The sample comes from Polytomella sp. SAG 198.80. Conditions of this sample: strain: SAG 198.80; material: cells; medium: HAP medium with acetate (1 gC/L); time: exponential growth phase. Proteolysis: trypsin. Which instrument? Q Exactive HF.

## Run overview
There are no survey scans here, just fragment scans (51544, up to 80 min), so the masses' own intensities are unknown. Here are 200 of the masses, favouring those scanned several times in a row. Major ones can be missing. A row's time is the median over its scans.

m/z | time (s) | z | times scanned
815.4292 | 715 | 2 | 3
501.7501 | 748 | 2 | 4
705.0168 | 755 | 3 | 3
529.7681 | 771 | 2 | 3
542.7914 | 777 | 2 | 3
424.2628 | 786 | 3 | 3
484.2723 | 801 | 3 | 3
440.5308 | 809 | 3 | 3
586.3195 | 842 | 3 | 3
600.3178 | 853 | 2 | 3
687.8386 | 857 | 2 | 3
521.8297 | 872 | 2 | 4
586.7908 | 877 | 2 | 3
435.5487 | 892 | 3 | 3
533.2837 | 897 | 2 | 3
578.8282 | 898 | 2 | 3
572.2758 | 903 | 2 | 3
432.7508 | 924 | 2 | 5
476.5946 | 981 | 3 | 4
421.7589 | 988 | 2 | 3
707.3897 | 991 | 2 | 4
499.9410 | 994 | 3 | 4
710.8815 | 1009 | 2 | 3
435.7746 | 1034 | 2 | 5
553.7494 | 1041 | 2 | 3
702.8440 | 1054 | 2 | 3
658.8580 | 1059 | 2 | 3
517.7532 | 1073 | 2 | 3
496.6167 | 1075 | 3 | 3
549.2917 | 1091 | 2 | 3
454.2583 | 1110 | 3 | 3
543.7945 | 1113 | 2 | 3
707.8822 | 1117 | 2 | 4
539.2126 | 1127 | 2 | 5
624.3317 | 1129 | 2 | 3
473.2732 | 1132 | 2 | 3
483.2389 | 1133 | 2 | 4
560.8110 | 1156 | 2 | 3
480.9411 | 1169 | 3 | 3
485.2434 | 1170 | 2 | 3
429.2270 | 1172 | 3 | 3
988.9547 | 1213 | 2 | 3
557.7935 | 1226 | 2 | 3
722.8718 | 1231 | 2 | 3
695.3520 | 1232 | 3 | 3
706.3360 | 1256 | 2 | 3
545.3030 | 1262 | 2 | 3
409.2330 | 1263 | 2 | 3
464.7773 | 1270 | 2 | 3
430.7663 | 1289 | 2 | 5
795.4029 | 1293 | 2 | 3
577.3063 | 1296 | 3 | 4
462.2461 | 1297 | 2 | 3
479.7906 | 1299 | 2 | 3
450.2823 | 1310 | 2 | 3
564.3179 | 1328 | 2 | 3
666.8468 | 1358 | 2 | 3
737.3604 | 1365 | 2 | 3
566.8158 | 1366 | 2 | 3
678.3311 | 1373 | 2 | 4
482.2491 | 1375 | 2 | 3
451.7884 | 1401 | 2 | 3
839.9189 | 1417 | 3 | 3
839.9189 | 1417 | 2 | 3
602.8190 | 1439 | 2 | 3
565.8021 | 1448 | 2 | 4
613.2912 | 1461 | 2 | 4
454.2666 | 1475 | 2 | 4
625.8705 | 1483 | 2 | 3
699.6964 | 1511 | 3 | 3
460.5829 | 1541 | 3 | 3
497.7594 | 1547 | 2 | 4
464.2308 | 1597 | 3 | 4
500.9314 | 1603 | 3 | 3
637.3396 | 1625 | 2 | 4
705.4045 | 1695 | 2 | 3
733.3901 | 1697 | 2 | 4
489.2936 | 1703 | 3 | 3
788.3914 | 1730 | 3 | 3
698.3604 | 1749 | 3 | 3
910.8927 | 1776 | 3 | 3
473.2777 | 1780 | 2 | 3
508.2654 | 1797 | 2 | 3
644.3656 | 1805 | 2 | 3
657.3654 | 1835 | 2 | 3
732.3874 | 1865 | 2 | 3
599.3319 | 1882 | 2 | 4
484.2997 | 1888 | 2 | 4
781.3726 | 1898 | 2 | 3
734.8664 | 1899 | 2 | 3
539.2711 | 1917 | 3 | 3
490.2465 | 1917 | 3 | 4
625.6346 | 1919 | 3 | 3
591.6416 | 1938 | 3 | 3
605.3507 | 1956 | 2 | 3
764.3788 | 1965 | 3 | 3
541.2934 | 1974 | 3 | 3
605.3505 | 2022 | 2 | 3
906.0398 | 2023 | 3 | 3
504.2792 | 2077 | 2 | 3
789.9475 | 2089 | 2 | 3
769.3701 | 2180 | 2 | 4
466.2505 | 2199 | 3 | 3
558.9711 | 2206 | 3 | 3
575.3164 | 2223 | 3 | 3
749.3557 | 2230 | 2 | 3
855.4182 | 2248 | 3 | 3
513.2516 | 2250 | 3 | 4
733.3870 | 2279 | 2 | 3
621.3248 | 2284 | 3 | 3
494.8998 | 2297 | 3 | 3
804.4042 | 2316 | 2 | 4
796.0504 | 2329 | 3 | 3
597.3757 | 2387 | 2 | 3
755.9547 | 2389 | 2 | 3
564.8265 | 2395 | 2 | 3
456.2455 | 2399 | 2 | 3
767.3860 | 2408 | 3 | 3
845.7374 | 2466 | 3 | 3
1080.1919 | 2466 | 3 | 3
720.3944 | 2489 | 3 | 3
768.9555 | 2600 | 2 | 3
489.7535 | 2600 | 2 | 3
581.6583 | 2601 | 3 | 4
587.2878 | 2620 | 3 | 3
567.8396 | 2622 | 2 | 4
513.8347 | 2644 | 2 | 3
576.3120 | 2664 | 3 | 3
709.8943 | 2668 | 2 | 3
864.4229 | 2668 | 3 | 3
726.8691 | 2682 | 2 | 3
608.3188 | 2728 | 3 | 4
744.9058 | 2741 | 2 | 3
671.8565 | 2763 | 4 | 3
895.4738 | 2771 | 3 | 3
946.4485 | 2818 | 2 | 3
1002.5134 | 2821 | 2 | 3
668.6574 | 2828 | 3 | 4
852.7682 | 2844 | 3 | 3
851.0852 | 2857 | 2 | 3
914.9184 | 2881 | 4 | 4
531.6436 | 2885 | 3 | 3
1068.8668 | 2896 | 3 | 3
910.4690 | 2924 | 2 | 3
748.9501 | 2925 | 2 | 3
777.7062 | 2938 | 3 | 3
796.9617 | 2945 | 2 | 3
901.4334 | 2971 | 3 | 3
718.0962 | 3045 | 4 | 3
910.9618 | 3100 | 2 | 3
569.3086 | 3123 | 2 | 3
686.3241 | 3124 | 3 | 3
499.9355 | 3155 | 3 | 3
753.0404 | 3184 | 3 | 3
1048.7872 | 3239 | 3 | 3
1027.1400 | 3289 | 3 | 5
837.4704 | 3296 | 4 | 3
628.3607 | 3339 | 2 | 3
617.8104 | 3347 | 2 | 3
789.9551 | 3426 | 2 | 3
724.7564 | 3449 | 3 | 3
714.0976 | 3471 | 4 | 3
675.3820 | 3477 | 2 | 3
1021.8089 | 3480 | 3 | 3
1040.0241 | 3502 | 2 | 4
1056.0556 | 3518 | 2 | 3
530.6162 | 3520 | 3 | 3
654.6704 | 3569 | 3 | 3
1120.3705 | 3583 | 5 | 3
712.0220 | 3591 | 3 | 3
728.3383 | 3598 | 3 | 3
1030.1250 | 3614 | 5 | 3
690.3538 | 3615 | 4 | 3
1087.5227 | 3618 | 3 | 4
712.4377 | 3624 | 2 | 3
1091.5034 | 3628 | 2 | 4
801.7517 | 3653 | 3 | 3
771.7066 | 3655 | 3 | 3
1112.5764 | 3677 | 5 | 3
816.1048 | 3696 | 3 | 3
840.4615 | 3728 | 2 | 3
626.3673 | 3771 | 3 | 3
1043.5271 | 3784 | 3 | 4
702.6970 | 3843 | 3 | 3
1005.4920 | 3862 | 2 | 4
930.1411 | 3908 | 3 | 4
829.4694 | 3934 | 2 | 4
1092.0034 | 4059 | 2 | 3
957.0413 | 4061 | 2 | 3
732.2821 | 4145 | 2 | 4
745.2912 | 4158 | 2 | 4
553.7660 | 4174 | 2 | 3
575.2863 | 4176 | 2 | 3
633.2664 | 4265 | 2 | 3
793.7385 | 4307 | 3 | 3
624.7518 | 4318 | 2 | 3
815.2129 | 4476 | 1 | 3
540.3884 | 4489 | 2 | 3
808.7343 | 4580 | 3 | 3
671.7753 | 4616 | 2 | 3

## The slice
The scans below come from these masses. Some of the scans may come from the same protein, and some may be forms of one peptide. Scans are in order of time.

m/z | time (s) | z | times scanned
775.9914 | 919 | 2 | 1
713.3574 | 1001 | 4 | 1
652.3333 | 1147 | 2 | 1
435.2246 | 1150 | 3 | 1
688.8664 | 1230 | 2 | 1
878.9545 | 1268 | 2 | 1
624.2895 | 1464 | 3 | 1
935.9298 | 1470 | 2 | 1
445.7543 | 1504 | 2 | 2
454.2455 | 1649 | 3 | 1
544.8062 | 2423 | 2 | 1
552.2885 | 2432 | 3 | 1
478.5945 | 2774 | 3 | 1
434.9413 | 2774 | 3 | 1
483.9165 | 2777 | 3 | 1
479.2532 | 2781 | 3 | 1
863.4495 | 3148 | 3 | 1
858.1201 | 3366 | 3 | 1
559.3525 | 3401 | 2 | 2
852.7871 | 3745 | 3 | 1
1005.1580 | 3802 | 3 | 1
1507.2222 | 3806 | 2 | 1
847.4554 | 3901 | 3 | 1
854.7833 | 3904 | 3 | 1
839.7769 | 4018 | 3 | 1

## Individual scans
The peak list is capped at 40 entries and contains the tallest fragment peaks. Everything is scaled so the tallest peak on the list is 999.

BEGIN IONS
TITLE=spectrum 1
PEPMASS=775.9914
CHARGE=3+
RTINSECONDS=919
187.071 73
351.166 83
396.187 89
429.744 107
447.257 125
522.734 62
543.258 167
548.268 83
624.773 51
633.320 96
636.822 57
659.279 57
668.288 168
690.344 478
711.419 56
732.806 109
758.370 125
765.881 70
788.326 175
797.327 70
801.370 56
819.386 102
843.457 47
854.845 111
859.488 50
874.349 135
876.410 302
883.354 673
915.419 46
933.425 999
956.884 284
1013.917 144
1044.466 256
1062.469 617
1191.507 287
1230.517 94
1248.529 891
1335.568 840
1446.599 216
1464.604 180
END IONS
Ion assignments:
1335.568,y12
668.288,y12++
1464.604,y13 +E
732.806,y13++
797.327,y14++ +E
659.279,y12-H2O++
1446.599,y13-H2O
788.326,y14-H2O++
Rank 1: KAGGGTQMEEEEEGGGEEKDEK via the M+2 peak
Confidence: very weak, 35%
Alternative assignments: KAGGGTQ[Deamidated]MEEEEEGGGEEKDEK via the M+1 peak - very weak, 25%
The extra dalton could be deamidation or an isotope peak.
Source protein: Uncharacterized protein (PPAR00522_LOCUS9630, A0A7S0UVM7, Polytomella parva), if the peptide is right

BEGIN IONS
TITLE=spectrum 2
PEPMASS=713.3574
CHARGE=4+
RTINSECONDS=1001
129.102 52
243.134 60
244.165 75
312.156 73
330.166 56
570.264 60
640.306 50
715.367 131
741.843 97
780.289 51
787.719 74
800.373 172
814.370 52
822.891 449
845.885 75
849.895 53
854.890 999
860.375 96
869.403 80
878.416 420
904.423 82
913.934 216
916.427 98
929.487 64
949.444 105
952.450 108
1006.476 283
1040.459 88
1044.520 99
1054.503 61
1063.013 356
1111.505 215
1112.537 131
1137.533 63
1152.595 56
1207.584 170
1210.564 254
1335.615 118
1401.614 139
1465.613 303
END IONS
Ion assignments:
860.375,y6
800.373,y13++
849.895,y14++ +V
878.416,y15++ +G
913.934,y16++ +A
949.444,y17++ +A
1006.476,y18++ +N
1063.013,y19++ +L
1112.537,y20++ +V
787.719,y21+++ +H
1152.595,b11
129.102,y1-H2O
869.403,y15-H2O++
1054.503,y19-NH3++
Rank 1: YKPTHVLNAAGVTGRPNVDWC[Carbamidomethyl]ETHK
Confidence: strong, 90%
Alternative assignments: none in contention
Source protein: RmlD-like substrate binding domain-containing protein (PPAR00522_LOCUS10480, A0A7S0YFU6, Polytomella parva)
Apparently also in the isolation window: LESVPEM[Oxidation]QYDAEKEVEPK, charge 3, m/z 713.01; its peaks: b2 243.134, y2 244.165, b3 330.166, y8 929.487, y9 1044.520, y10 1207.584

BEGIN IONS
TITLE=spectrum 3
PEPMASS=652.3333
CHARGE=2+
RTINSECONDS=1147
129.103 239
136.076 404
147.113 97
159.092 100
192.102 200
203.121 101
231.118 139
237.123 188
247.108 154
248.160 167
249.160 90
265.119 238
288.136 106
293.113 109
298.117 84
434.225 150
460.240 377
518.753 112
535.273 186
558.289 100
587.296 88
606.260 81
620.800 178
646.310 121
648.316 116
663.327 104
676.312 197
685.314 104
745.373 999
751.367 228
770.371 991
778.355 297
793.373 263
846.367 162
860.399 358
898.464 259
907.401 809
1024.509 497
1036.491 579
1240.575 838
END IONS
Ion assignments:
147.113,y1 +K
558.289,y4 +FTY
770.371,y6 +PD
898.464,y7 +K
293.113,b2 +EY
129.103,y1-H2O
265.119,a2
136.076,imm. Y
Rank 1: EYIKPDFTYK
Confidence: very strong, 98%
Alternative assignments: none in contention
Source protein: RmlD-like substrate binding domain-containing protein (PPAR00522_LOCUS10480, A0A7S0YFU6, Polytomella parva)

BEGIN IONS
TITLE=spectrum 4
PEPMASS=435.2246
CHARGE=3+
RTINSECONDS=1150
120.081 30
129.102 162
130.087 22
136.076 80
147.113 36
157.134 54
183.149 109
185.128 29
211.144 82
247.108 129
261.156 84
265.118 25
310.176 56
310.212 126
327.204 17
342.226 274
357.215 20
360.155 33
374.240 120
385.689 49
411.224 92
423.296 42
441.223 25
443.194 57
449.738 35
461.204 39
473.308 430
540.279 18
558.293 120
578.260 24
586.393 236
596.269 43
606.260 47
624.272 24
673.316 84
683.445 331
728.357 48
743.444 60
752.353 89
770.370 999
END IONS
Same neutral mass as scan 3, at another charge and at about the same time. Recurring here: that scan's y1, y4 and y6.
Ion assignments:
147.113,y1 +K
310.176,y2 +Y
411.224,y3 +T
558.293,y4 +F
673.316,y5 +D
770.370,y6 +P
385.689,y6++
449.738,y7++ +K
129.102,y1-H2O
130.087,y1-NH3
540.279,y4-H2O
752.353,y6-H2O
441.223,y7-NH3++
728.357,b6-H2O
265.118,a2
360.155,int(PDF)
461.204,int(PDFT)
120.081,imm. F
136.076,imm. Y
Rank 1: EYIKPDFTYK
Confidence: very strong, 99%
Alternative assignments: none in contention
Source protein: RmlD-like substrate binding domain-containing protein (PPAR00522_LOCUS10480, A0A7S0YFU6, Polytomella parva)

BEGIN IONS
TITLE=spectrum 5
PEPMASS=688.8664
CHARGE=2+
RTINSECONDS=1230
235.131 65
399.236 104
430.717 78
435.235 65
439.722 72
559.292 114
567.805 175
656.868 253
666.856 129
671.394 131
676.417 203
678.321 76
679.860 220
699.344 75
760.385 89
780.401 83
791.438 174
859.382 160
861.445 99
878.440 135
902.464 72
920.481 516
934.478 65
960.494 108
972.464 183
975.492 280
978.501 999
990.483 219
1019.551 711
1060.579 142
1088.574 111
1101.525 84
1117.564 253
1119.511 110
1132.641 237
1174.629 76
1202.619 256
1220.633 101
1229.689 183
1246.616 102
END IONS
Ion assignments:
435.235,y3 +YPR
676.417,y5 +LK
791.438,y6 +D
920.481,y7 +E
1019.551,y8 +V
1132.641,y9 +I
1229.689,y10 +P
1202.619,b10
902.464,y7-H2O
656.868,p-CH4SO++
679.860,p-H2O++
Rank 1: M[Oxidation]PIVEDLKYPR
Confidence: very strong, 99%
Alternative assignments: none in contention
Source protein: RmlD-like substrate binding domain-containing protein (PPAR00522_LOCUS10480, A0A7S0YFU6, Polytomella parva)

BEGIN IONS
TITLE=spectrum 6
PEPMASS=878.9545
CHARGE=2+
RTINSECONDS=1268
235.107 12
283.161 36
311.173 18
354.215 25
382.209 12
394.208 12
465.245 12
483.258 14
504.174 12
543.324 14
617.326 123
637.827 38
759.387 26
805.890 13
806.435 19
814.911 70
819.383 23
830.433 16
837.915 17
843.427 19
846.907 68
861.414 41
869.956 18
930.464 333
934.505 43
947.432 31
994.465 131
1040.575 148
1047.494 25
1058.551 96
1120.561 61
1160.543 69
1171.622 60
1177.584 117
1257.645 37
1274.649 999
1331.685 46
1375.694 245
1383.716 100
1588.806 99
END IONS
Ion assignments:
934.505,y8
1120.561,y10 +GE
1177.584,y11 +G
1274.649,y12 +P
637.827,y12++
1375.694,y13 +T
1588.806,y16 +GGV
843.427,y17++ +P
382.209,b5
483.258,b6 +T
1257.645,y12-NH3
465.245,b6-H2O
354.215,a5
869.956,p-H2O++
311.173,int(PGGV)
Rank 1: APGGVTPGGEQYNAAVLR
Confidence: strong, 90%
Alternative assignments: none in contention
Source protein: Kinesin-like protein (PPAR00522_LOCUS15770, A0A7S0YL88, Polytomella parva)

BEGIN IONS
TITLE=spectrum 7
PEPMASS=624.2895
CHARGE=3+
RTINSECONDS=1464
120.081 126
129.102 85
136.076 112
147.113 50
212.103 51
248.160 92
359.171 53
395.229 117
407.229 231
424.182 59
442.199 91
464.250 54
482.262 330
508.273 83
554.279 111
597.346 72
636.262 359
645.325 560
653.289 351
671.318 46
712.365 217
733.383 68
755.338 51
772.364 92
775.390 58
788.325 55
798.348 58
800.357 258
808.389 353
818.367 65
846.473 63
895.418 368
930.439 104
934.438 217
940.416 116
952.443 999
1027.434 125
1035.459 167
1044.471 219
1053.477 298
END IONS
Ion assignments:
147.113,y1 +K
248.160,y2 +T
395.229,y3 +F
482.262,y4 +S
645.325,y5 +Y
808.389,y6 +Y
895.418,y7 +S
952.443,y8 +G
818.367,b7
129.102,y1-H2O
464.250,y4-H2O
934.438,y8-H2O
653.289,b6-H2O
800.357,b7-H2O
212.103,int(PN)
359.171,int(PNF)
120.081,imm. F
136.076,imm. Y
Rank 1: ESDKPNFTGSYYSFTK
Confidence: very strong, 99%
Alternative assignments: none in contention
Source protein: RmlD-like substrate binding domain-containing protein (PPAR00522_LOCUS10480, A0A7S0YFU6, Polytomella parva)

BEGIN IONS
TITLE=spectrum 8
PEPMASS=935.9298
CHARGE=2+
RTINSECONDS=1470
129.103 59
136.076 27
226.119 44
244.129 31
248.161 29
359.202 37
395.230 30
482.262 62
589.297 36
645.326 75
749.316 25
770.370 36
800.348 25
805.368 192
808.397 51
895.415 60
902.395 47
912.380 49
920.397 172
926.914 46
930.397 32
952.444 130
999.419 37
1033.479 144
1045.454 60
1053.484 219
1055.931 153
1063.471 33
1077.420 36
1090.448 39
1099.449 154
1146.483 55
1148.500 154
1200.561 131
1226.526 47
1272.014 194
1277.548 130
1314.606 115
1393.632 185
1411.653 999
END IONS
Same neutral mass as scan 7, at another charge and at about the same time. The peaks in common include that scan's y2, y3, y4, y5, y6, y7 and y8.
Ion assignments:
248.161,y2 +TK
395.230,y3 +F
482.262,y4 +S
645.326,y5 +Y
808.397,y6 +Y
895.415,y7 +S
952.444,y8 +G
1053.484,y9 +T
1200.561,y10 +F
1314.606,y11 +N
1411.653,y12 +P
770.370,y13++ +K
1063.471,b10
1226.526,b11 +Y
129.103,y1-H2O
1393.632,y12-H2O
902.395,b8-NH3
1045.454,b10-H2O
926.914,p-H2O++
244.129,int(DK)
136.076,imm. Y
Rank 1: ESDKPNFTGSYYSFTK
Confidence: very strong, 99%
Alternative assignments: none in contention
Source protein: RmlD-like substrate binding domain-containing protein (PPAR00522_LOCUS10480, A0A7S0YFU6, Polytomella parva)

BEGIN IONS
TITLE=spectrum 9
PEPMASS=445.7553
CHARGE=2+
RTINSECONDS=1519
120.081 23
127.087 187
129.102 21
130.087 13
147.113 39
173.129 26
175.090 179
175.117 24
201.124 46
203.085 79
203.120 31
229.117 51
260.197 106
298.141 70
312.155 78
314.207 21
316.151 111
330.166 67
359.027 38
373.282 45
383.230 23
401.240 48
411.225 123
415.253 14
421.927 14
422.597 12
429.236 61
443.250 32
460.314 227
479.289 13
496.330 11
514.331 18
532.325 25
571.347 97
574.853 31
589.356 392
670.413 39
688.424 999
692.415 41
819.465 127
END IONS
Ion assignments:
147.113,y1 +K
260.197,y2 +L
373.282,y3 +L
460.314,y4 +S
589.356,y5 +E
688.424,y6 +V
819.465,y7 +M
203.085,b2 +AM
129.102,y1-H2O
130.087,y1-NH3
571.347,y5-H2O
670.413,y6-H2O
175.090,a2
173.129,int(SL-CO)
201.124,int(SL)
229.117,int(VE)
298.141,int(VES-H2O)
312.155,int(ESL-H2O)
314.207,int(SLL)
316.151,int(VES)
330.166,int(ESL)
429.236,int(VESL)
443.250,int(ESLL)
Rank 1: AMVESLLK
Confidence: very strong, 99%
Alternative assignments: none in contention
Source protein: RmlD-like substrate binding domain-containing protein (PPAR00522_LOCUS10480, A0A7S0YFU6, Polytomella parva)

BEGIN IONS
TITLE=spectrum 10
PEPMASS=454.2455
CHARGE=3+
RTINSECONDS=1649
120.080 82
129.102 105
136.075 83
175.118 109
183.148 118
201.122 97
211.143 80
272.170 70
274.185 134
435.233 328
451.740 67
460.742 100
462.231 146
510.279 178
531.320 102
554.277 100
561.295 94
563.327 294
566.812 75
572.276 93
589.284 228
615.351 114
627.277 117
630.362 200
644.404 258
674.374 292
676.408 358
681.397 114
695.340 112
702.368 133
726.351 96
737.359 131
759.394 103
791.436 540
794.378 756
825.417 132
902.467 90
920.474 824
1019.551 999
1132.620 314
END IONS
Compared with scan 5, the neutral mass is about 16.00 Da lighter. Recurring here: that scan's y3, y5, y6, y7, y8 and y9.
Ion assignments:
175.118,y1 +R
272.170,y2 +P
435.233,y3 +Y
563.327,y4 +K
676.408,y5 +L
791.436,y6 +D
920.474,y7 +E
460.742,y7++
1019.551,y8 +V
510.279,y8++
1132.620,y9 +I
566.812,y9++
615.351,y10++ +P
902.467,y7-H2O
451.740,y7-H2O++
183.148,int(PI-CO)
211.143,int(PI)
554.277,int(PIVED)
136.075,imm. Y
Rank 1: MPIVEDLKYPR
Confidence: very strong, 99%
Alternative assignments: none in contention
Source protein: RmlD-like substrate binding domain-containing protein (PPAR00522_LOCUS10480, A0A7S0YFU6, Polytomella parva)

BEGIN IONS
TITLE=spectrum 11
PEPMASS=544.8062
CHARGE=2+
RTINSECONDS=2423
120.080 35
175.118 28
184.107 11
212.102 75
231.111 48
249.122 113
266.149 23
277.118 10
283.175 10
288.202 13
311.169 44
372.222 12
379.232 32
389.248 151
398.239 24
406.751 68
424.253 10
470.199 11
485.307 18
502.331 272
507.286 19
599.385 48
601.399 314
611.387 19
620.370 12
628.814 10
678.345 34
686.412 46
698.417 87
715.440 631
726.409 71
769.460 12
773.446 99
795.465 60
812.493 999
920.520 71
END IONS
Ion assignments:
175.118,y1 +R
288.202,y2 +L
389.248,y3 +T
502.331,y4 +L
601.399,y5 +V
715.440,y6 +N
812.493,y7 +P
406.751,y7++
277.118,b2 +EF
372.222,y3-NH3
485.307,y4-NH3
698.417,y6-NH3
795.465,y7-NH3
398.239,y7-NH3++
470.199,b4-H2O
249.122,a2
184.107,int(PN-CO)
212.102,int(PN)
311.169,int(PNV)
424.253,int(PNVL)
120.080,imm. F
Rank 1: EFPNVLTLR
Confidence: very strong, 99%
Alternative assignments: none in contention
Source protein: RmlD-like substrate binding domain-containing protein (PPAR00522_LOCUS10480, A0A7S0YFU6, Polytomella parva)

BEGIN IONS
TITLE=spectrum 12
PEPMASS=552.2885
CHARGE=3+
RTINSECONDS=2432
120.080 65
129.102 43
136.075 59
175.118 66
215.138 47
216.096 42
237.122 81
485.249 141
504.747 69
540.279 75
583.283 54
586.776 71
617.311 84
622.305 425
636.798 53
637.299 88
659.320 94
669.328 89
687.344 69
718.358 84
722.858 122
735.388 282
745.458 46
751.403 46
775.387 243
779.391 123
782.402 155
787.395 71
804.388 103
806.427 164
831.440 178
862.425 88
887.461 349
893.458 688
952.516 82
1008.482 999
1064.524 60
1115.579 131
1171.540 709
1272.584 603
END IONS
Ion assignments:
175.118,y1 +R
485.249,y3 +FY
622.305,y4 +H
735.388,y5 +L
806.427,y6 +A
893.458,y7 +S
1008.482,y8 +D
504.747,y8++
1171.540,y9 +Y
1272.584,y10 +T
636.798,y10++
718.358,y5-NH3
129.102,a2
215.138,int(LT)
120.080,imm. F
136.075,imm. Y
Rank 1: VGILTYDSALHFYR
Confidence: very strong, 99%
Alternative assignments: none in contention
Source protein: Uncharacterized protein (PPAR00522_LOCUS18829, A0A6U0YFR5, Polytomella parva)

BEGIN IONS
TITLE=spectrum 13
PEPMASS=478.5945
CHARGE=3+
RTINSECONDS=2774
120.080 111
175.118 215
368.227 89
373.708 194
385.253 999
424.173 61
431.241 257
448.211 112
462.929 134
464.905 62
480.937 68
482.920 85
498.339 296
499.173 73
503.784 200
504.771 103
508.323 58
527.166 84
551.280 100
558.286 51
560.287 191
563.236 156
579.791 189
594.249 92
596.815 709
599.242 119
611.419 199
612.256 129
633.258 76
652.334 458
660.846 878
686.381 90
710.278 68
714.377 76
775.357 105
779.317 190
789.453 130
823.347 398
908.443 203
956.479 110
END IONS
Ion assignments:
175.118,y1 +R
385.253,y3 +PI
498.339,y4 +L
611.419,y5 +I
503.784,y8++ +FPE[Cation:Na]
596.815,y10++ +GE
660.846,y11++ +Q
823.347,b7
368.227,y3-NH3
652.334,y11-NH3++
120.080,imm. F
Rank 1: IQGEFPEILPIR and a sodium ion in place of a proton (+21.982 Da), position not fixed by the fragments
Confidence: strong, 90%
Alternative assignments: none in contention
Source protein: RmlD-like substrate binding domain-containing protein (PPAR00522_LOCUS10480, A0A7S0YFU6, Polytomella parva)

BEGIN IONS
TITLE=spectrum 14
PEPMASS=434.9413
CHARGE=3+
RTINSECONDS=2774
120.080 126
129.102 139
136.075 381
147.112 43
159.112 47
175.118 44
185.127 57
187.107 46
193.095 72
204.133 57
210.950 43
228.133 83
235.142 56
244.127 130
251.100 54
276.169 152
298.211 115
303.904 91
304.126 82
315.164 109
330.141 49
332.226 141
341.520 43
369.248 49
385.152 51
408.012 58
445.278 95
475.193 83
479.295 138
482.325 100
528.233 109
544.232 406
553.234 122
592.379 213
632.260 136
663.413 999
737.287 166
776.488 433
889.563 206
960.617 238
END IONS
Ion assignments:
147.112,y1 +K
204.133,y2 +G
332.226,y3 +K
479.295,y4 +F
592.379,y5 +L
663.413,y6 +A
960.617,y9 +ALL
187.107,b2 +VS
244.127,b3 +G
129.102,y1-H2O
159.112,a2
185.127,int(AL)
228.133,int(GVA)
276.169,int(FK)
298.211,int(ALL)
315.164,int(SGVA)
369.248,int(ALLA)
445.278,int(LALF)
120.080,imm. F
Rank 1: VSGVALLALFKGK
Confidence: very strong, 99%
Alternative assignments: none in contention
Source protein: 40S ribosomal protein S23 (PPAR00522_LOCUS13621, A0A7S0V388, Polytomella parva)

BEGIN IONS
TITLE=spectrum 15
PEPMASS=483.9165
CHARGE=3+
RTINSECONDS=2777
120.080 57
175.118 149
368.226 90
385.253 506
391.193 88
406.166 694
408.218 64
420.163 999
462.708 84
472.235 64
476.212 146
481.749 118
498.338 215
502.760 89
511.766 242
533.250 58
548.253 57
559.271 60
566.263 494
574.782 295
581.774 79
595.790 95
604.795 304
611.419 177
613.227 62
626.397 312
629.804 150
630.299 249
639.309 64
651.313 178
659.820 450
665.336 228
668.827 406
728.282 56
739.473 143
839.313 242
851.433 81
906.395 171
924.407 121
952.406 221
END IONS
Compared with scan 13, this peptide measures about 15.97 Da heavier. Recurring here: that scan's y1, y3, y4 and y5. Moved by the same mass, divided by the ion's charge: scan 13's b7 to 839.313, y10++ to 604.795, y11++ to 668.827.
Ion assignments:
175.118,y1 +R
385.253,y3 +PI
498.338,y4 +L
611.419,y5 +I
604.795,y10++
668.827,y11++ +Q
613.227,b5
839.313,b7 +PE
952.406,b8 +I
368.226,y3-NH3
595.790,y10-H2O++
659.820,y11-H2O++
924.407,a8
120.080,imm. F
Rank 1: IQGEFPEILPIR and a calcium ion in place of two protons (+37.947 Da), position not fixed by the fragments
Confidence: strong, 90%
Alternative assignments: none in contention
Source protein: RmlD-like substrate binding domain-containing protein (PPAR00522_LOCUS10480, A0A7S0YFU6, Polytomella parva)

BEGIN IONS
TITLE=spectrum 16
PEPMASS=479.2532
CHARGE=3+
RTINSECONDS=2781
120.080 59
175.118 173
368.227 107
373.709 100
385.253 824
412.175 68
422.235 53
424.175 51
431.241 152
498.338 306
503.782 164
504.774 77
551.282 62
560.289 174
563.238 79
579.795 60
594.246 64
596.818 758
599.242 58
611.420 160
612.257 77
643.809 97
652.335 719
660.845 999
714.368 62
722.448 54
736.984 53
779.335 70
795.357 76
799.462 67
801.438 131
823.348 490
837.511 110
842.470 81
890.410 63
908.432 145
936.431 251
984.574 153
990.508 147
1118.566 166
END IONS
Against scan 13, this peptide measures about 1.98 Da heavier. Recurring here: scan 13's y1, y3, y4 and y5. Moved by the same mass, divided by the ion's charge: scan 13's y8++ to 504.774.
Ion assignments:
175.118,y1 +R
385.253,y3 +PI
498.338,y4 +L
611.420,y5 +I
431.241,y7++ +PE[Cation:Al]
504.774,y8++ +F
368.227,y3-NH3
373.709,y6-H2O++
422.235,y7-H2O++
560.289,y9-H2O++
120.080,imm. F
Rank 1: IQGEFPEILPIR, carrying an aluminium ion in place of three protons (+23.958 Da) at an undetermined site
Confidence: strong, 90%
Alternative assignments: none in contention
Source protein: RmlD-like substrate binding domain-containing protein (PPAR00522_LOCUS10480, A0A7S0YFU6, Polytomella parva)

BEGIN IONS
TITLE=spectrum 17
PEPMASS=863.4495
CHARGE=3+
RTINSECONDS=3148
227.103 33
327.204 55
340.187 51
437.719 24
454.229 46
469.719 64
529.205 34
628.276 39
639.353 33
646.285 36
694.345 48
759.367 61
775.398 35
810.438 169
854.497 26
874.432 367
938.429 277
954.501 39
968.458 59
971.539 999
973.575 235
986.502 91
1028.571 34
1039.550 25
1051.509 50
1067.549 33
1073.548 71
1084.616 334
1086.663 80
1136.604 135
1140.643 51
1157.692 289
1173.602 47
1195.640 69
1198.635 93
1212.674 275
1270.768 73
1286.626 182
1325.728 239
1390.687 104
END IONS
Ion assignments: no ion series assigned
Rank 1: unknown

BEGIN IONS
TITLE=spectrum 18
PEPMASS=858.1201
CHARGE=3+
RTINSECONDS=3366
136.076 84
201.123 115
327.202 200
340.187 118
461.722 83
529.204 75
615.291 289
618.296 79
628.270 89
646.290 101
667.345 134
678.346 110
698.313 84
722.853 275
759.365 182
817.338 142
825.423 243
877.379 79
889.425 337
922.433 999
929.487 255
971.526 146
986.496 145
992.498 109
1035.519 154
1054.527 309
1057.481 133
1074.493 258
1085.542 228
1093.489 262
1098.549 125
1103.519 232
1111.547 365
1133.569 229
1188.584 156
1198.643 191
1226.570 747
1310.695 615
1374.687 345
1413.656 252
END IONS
Ion assignments:
678.346,y6
922.433,y8 +PM[Oxidation]
461.722,y8++
1035.519,y9 +L
1374.687,y12 +PEL
327.202,b3 +VIN
986.496,b9
1198.643,b11 +VL
201.123,y2-NH3
971.526,y9-CH4SO
1310.695,y12-CH4SO
340.187,int(LPE)
Rank 1: VINIPNSM[Oxidation]TVLPELLPM[Oxidation]SIEMAK
Confidence: strong, 85%
Alternative assignments: none in contention
Source protein: RmlD-like substrate binding domain-containing protein (PPAR00522_LOCUS10480, A0A7S0YFU6, Polytomella parva)

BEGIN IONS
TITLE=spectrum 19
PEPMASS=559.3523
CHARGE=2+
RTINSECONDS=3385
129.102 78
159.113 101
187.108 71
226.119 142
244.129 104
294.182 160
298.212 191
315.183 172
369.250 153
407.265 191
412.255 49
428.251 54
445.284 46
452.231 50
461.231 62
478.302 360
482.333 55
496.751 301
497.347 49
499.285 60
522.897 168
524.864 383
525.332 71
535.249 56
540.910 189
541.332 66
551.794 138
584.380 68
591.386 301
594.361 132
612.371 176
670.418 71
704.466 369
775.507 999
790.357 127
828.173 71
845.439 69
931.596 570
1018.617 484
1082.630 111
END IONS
Relative to scan 14, this peptide measures about 185.11 Da lighter. Shared peaks include scan 14's b2 and b3. Shifted by that mass: scan 14's y4 to 294.182 (y2 here), y5 to 407.265 (y3 here), y6 to 478.302 (y4 here), y9 to 775.507 (y7 here).
Ion assignments:
294.182,y2 +FK
407.265,y3 +L
478.302,y4 +A
591.386,y5 +L
704.466,y6 +L
775.507,y7 +A
931.596,y9 +GV
187.108,b2 +VS
244.129,b3 +G
129.102,y1-H2O
226.119,b3-H2O
159.113,a2
298.212,int(ALL)
369.250,int(ALLA)
445.284,int(LALF)
Rank 1: VSGVALLALFK
Confidence: very strong, 99%
Alternative assignments: none in contention
Source protein: 40S ribosomal protein S23 (PPAR00522_LOCUS13621, A0A7S0V388, Polytomella parva)

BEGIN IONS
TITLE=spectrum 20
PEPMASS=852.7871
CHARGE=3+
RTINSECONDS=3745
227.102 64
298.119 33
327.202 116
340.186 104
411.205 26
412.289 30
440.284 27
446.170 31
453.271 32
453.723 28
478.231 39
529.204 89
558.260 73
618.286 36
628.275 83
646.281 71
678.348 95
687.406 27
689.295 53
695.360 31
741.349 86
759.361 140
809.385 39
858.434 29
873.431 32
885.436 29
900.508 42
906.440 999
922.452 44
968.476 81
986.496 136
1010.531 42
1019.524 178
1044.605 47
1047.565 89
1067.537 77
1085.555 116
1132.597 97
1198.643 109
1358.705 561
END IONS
Compared with scan 18, this peptide measures about 16.00 Da lighter. The peaks in common include scan 18's b3, b9, b11 and y6. Moved by the same mass, divided by the ion's charge: scan 18's y8 to 906.440, y8++ to 453.723, y9 to 1019.524, y12 to 1358.705.
Ion assignments:
478.231,y4
678.348,y6 +SI
809.385,y7 +M
906.440,y8 +P
453.723,y8++
1019.524,y9 +L
1132.597,y10 +L
1358.705,y12 +PE
327.202,b3 +VIN
440.284,b4 +I
885.436,b8
986.496,b9 +T
1085.555,b10 +V
1198.643,b11 +L
968.476,b9-H2O
1067.537,b10-H2O
412.289,a4
227.102,int(PE)
340.186,int(LPE)
446.170,int(PNSM[Oxidation])
453.271,int(LPEL)
558.260,int(PMSIE)
646.281,int(PNSM[Oxidation]TV)
689.295,int(PMSIEM)
Rank 1: VINIPNSM[Oxidation]TVLPELLPMSIEMAK
Confidence: very strong, 99%
Alternative assignments: none in contention
Source protein: RmlD-like substrate binding domain-containing protein (PPAR00522_LOCUS10480, A0A7S0YFU6, Polytomella parva)

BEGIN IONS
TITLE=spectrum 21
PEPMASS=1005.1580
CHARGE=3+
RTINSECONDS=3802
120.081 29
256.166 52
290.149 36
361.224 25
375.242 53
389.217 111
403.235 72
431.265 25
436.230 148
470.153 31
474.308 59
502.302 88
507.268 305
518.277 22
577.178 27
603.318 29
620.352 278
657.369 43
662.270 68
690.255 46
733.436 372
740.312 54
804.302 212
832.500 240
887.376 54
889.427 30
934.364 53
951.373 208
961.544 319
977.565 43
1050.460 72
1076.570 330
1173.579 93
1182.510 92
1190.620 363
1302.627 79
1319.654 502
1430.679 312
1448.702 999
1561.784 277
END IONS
Ion assignments:
436.230,y4
507.268,y5 +A
620.352,y6 +I
733.436,y7 +L
832.500,y8 +V
961.544,y9 +E
1076.570,y10 +D
1190.620,y11 +N
1319.654,y12 +E
1448.702,y13 +E
1561.784,y14 +I
256.166,b3 +IAA
403.235,b4 +F
502.302,b5 +V
1302.627,y12-NH3
1430.679,y13-H2O
474.308,a5
290.149,int(AAF)
389.217,int(AAFV)
577.178,int(PM[Oxidation]DGC[Carbamidomethyl])
690.255,int(PM[Oxidation]DGC[Carbamidomethyl]L)
120.081,imm. F
Rank 1: IAAFVPM[Oxidation]DGC[Carbamidomethyl]LNFIEENDEVLIAGFGR
Confidence: very strong, 99%
Alternative assignments: none in contention
Source protein: 40S ribosomal protein S23 (PPAR00522_LOCUS13621, A0A7S0V388, Polytomella parva)

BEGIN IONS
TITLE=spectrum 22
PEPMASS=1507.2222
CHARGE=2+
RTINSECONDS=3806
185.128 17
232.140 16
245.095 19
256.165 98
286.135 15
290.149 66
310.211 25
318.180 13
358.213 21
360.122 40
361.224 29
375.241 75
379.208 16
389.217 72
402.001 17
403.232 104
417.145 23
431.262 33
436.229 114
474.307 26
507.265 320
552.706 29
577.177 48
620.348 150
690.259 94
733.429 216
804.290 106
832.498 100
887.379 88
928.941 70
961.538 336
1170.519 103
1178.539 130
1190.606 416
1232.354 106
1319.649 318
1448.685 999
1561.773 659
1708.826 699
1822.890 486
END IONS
Same neutral mass as scan 21, at another charge and at about the same time. Shared peaks include that scan's y6, y7, y8, y9, y11, y12, y13 and y14.
Ion assignments:
232.140,y2 +GR
379.208,y3 +F
436.229,y4 +G
507.265,y5 +A
620.348,y6 +I
733.429,y7 +L
832.498,y8 +V
961.538,y9 +E
1190.606,y11 +ND
1319.649,y12 +E
1448.685,y13 +E
1561.773,y14 +I
1708.826,y15 +F
1822.890,y16 +N
185.128,b2 +IA
256.165,b3 +A
403.232,b4 +F
245.095,int(PM[Oxidation])
290.149,int(AAF)
318.180,int(AFV)
360.122,int(PM[Oxidation]D)
389.217,int(AAFV)
690.259,int(PM[Oxidation]DGC[Carbamidomethyl]L)
Rank 1: IAAFVPM[Oxidation]DGC[Carbamidomethyl]LNFIEENDEVLIAGFGR
Confidence: very strong, 99%
Alternative assignments: none in contention
Source protein: 40S ribosomal protein S23 (PPAR00522_LOCUS13621, A0A7S0V388, Polytomella parva)

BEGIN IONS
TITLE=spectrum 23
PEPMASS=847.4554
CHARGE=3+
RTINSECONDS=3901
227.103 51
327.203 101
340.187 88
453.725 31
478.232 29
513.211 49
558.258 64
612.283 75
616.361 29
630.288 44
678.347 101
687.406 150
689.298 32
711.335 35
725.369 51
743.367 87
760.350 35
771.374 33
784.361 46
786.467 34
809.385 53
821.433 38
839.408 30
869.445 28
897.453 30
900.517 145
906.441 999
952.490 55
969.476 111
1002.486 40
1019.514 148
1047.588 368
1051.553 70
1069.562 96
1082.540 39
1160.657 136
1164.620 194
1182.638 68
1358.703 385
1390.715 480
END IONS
Compared with scan 20, this peptide measures about 16.00 Da lighter. The peaks in common include scan 20's b3, y4, y6, y7, y8, y8++, y9 and y12. Moved by the same mass: scan 20's b8 to 869.445, b10 to 1069.562, b11 to 1182.638.
Ion assignments:
478.232,y4
678.347,y6 +SI
809.385,y7 +M
906.441,y8 +P
453.725,y8++
1019.514,y9 +L
1358.703,y12 +PEL
1164.620,y21++
327.203,b3 +VIN
869.445,b8
1069.562,b10 +TV
1182.638,b11 +L
1002.486,y9-NH3
952.490,b9-H2O
1051.553,b10-H2O
1390.715,b13-H2O
227.103,int(PE)
340.187,int(LPE)
558.258,int(PMSIE)
630.288,int(PNSMTV)
689.298,int(PMSIEM)
Rank 1: VINIPNSMTVLPELLPMSIEMAK
Confidence: strong, 90%
Alternative assignments: none in contention
Source protein: RmlD-like substrate binding domain-containing protein (PPAR00522_LOCUS10480, A0A7S0YFU6, Polytomella parva)

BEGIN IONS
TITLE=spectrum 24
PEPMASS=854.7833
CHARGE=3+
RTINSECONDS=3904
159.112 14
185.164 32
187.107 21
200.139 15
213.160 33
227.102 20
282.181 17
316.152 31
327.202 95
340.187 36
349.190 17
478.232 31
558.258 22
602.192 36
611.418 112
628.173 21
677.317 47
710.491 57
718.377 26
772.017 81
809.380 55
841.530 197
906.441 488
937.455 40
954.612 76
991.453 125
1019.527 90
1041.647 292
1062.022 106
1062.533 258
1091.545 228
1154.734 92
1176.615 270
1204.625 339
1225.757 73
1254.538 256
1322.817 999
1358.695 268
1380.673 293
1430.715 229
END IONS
Ion assignments: no ion series assigned
Rank 1: unidentified

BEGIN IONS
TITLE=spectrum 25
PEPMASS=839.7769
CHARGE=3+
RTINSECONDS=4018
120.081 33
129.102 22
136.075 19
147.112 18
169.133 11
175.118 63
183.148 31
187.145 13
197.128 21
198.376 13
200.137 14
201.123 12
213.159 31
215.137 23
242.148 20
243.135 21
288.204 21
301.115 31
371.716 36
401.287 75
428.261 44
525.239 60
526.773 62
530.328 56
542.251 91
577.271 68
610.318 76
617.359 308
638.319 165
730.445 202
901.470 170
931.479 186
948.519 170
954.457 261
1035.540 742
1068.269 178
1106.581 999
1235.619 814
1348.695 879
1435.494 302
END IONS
Ion assignments:
175.118,y1 +R
288.204,y2 +L
401.287,y3 +I
530.328,y4 +E
617.359,y5 +S
730.445,y6 +L
948.519,y7 +W[Dioxidation]
1035.540,y8 +S
1106.581,y9 +A
1235.619,y10 +E
1348.695,y11 +L
242.148,b2 +QL
542.251,b5 +ADN
931.479,y7-NH3
638.319,b6-NH3
187.145,int(LT-CO)
197.128,int(LT-H2O)
201.123,int(IS)
213.159,int(VL)
215.137,int(LT)
243.135,int(LE)
301.115,int(ADN)
Rank 1: QLADNISNLTVLEASW[Dioxidation]LSEILR
Confidence: strong, 90%
Alternative assignments: none in contention
Source protein: Ribosomal protein L7/L12 C-terminal domain-containing protein (PPAR00522_LOCUS6302, A0A7S0URM6, Polytomella parva)

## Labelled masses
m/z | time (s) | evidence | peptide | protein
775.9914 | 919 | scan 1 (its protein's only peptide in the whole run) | KAGGGTQMEEEEEGGGEEKDEK via the M+2 peak (only a guess) | Uncharacterized protein (A0A7S0UVM7), if the peptide is right (rests on one peptide)
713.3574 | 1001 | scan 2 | YKPTHVLNAAGVTGRPNVDWC[Carbamidomethyl]ETHK | RmlD-like substrate binding domain-containing protein (A0A7S0YFU6)
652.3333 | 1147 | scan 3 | EYIKPDFTYK | RmlD-like substrate binding domain-containing protein (A0A7S0YFU6)
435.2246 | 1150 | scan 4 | EYIKPDFTYK | RmlD-like substrate binding domain-containing protein (A0A7S0YFU6)
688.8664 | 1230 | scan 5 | M[Oxidation]PIVEDLKYPR | RmlD-like substrate binding domain-containing protein (A0A7S0YFU6)
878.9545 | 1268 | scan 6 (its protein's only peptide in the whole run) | APGGVTPGGEQYNAAVLR | Kinesin-like protein (A0A7S0YL88) (rests on one peptide)
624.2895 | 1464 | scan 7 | ESDKPNFTGSYYSFTK | RmlD-like substrate binding domain-containing protein (A0A7S0YFU6)
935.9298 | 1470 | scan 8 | ESDKPNFTGSYYSFTK | RmlD-like substrate binding domain-containing protein (A0A7S0YFU6)
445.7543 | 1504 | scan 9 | AMVESLLK | RmlD-like substrate binding domain-containing protein (A0A7S0YFU6)
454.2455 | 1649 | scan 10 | MPIVEDLKYPR | RmlD-like substrate binding domain-containing protein (A0A7S0YFU6)
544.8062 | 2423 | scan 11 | EFPNVLTLR | RmlD-like substrate binding domain-containing protein (A0A7S0YFU6)
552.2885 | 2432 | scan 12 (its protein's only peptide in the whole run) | VGILTYDSALHFYR | Uncharacterized protein (A0A6U0YFR5) (rests on one peptide)
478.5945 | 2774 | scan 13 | IQGEFPEILPIR, carrying a sodium ion in place of a proton (+21.982 Da) at an undetermined site | RmlD-like substrate binding domain-containing protein (A0A7S0YFU6)
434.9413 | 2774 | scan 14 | VSGVALLALFKGK | 40S ribosomal protein S23 (A0A7S0V388)
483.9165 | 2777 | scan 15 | IQGEFPEILPIR plus a calcium ion in place of two protons (+37.947 Da), site not determined | RmlD-like substrate binding domain-containing protein (A0A7S0YFU6)
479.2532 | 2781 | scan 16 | IQGEFPEILPIR, carrying an aluminium ion in place of three protons (+23.958 Da) at an undetermined site | RmlD-like substrate binding domain-containing protein (A0A7S0YFU6)
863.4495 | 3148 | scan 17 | unknown | -
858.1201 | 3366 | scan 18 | VINIPNSM[Oxidation]TVLPELLPM[Oxidation]SIEMAK | RmlD-like substrate binding domain-containing protein (A0A7S0YFU6)
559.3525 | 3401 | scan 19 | VSGVALLALFK | 40S ribosomal protein S23 (A0A7S0V388)
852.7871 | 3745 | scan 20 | VINIPNSM[Oxidation]TVLPELLPMSIEMAK | RmlD-like substrate binding domain-containing protein (A0A7S0YFU6)
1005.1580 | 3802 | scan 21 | IAAFVPM[Oxidation]DGC[Carbamidomethyl]LNFIEENDEVLIAGFGR | 40S ribosomal protein S23 (A0A7S0V388)
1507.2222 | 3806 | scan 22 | IAAFVPM[Oxidation]DGC[Carbamidomethyl]LNFIEENDEVLIAGFGR | 40S ribosomal protein S23 (A0A7S0V388)
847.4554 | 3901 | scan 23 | VINIPNSMTVLPELLPMSIEMAK | RmlD-like substrate binding domain-containing protein (A0A7S0YFU6)
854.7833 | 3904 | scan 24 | unknown | -
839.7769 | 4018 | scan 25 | QLADNISNLTVLEASW[Dioxidation]LSEILR | Ribosomal protein L7/L12 C-terminal domain-containing protein (A0A7S0URM6)

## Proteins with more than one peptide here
- Scans 2, 3, 4, 5, 7, 8, 9, 10, 11, 13, 15, 16, 18, 20 and 23: 8 peptides of RmlD-like substrate binding domain-containing protein (PPAR00522_LOCUS10480, A0A7S0YFU6, Polytomella parva). These scans cover residues 51-75, 125-157, 160-170, 182-204, 230-239 and 264-275 of its 297 residues.
- Scans 14, 19, 21 and 22: 3 peptides of 40S ribosomal protein S23 (PPAR00522_LOCUS13621, A0A7S0V388, Polytomella parva). These scans cover residues 80-106 and 124-136 of its 142 residues.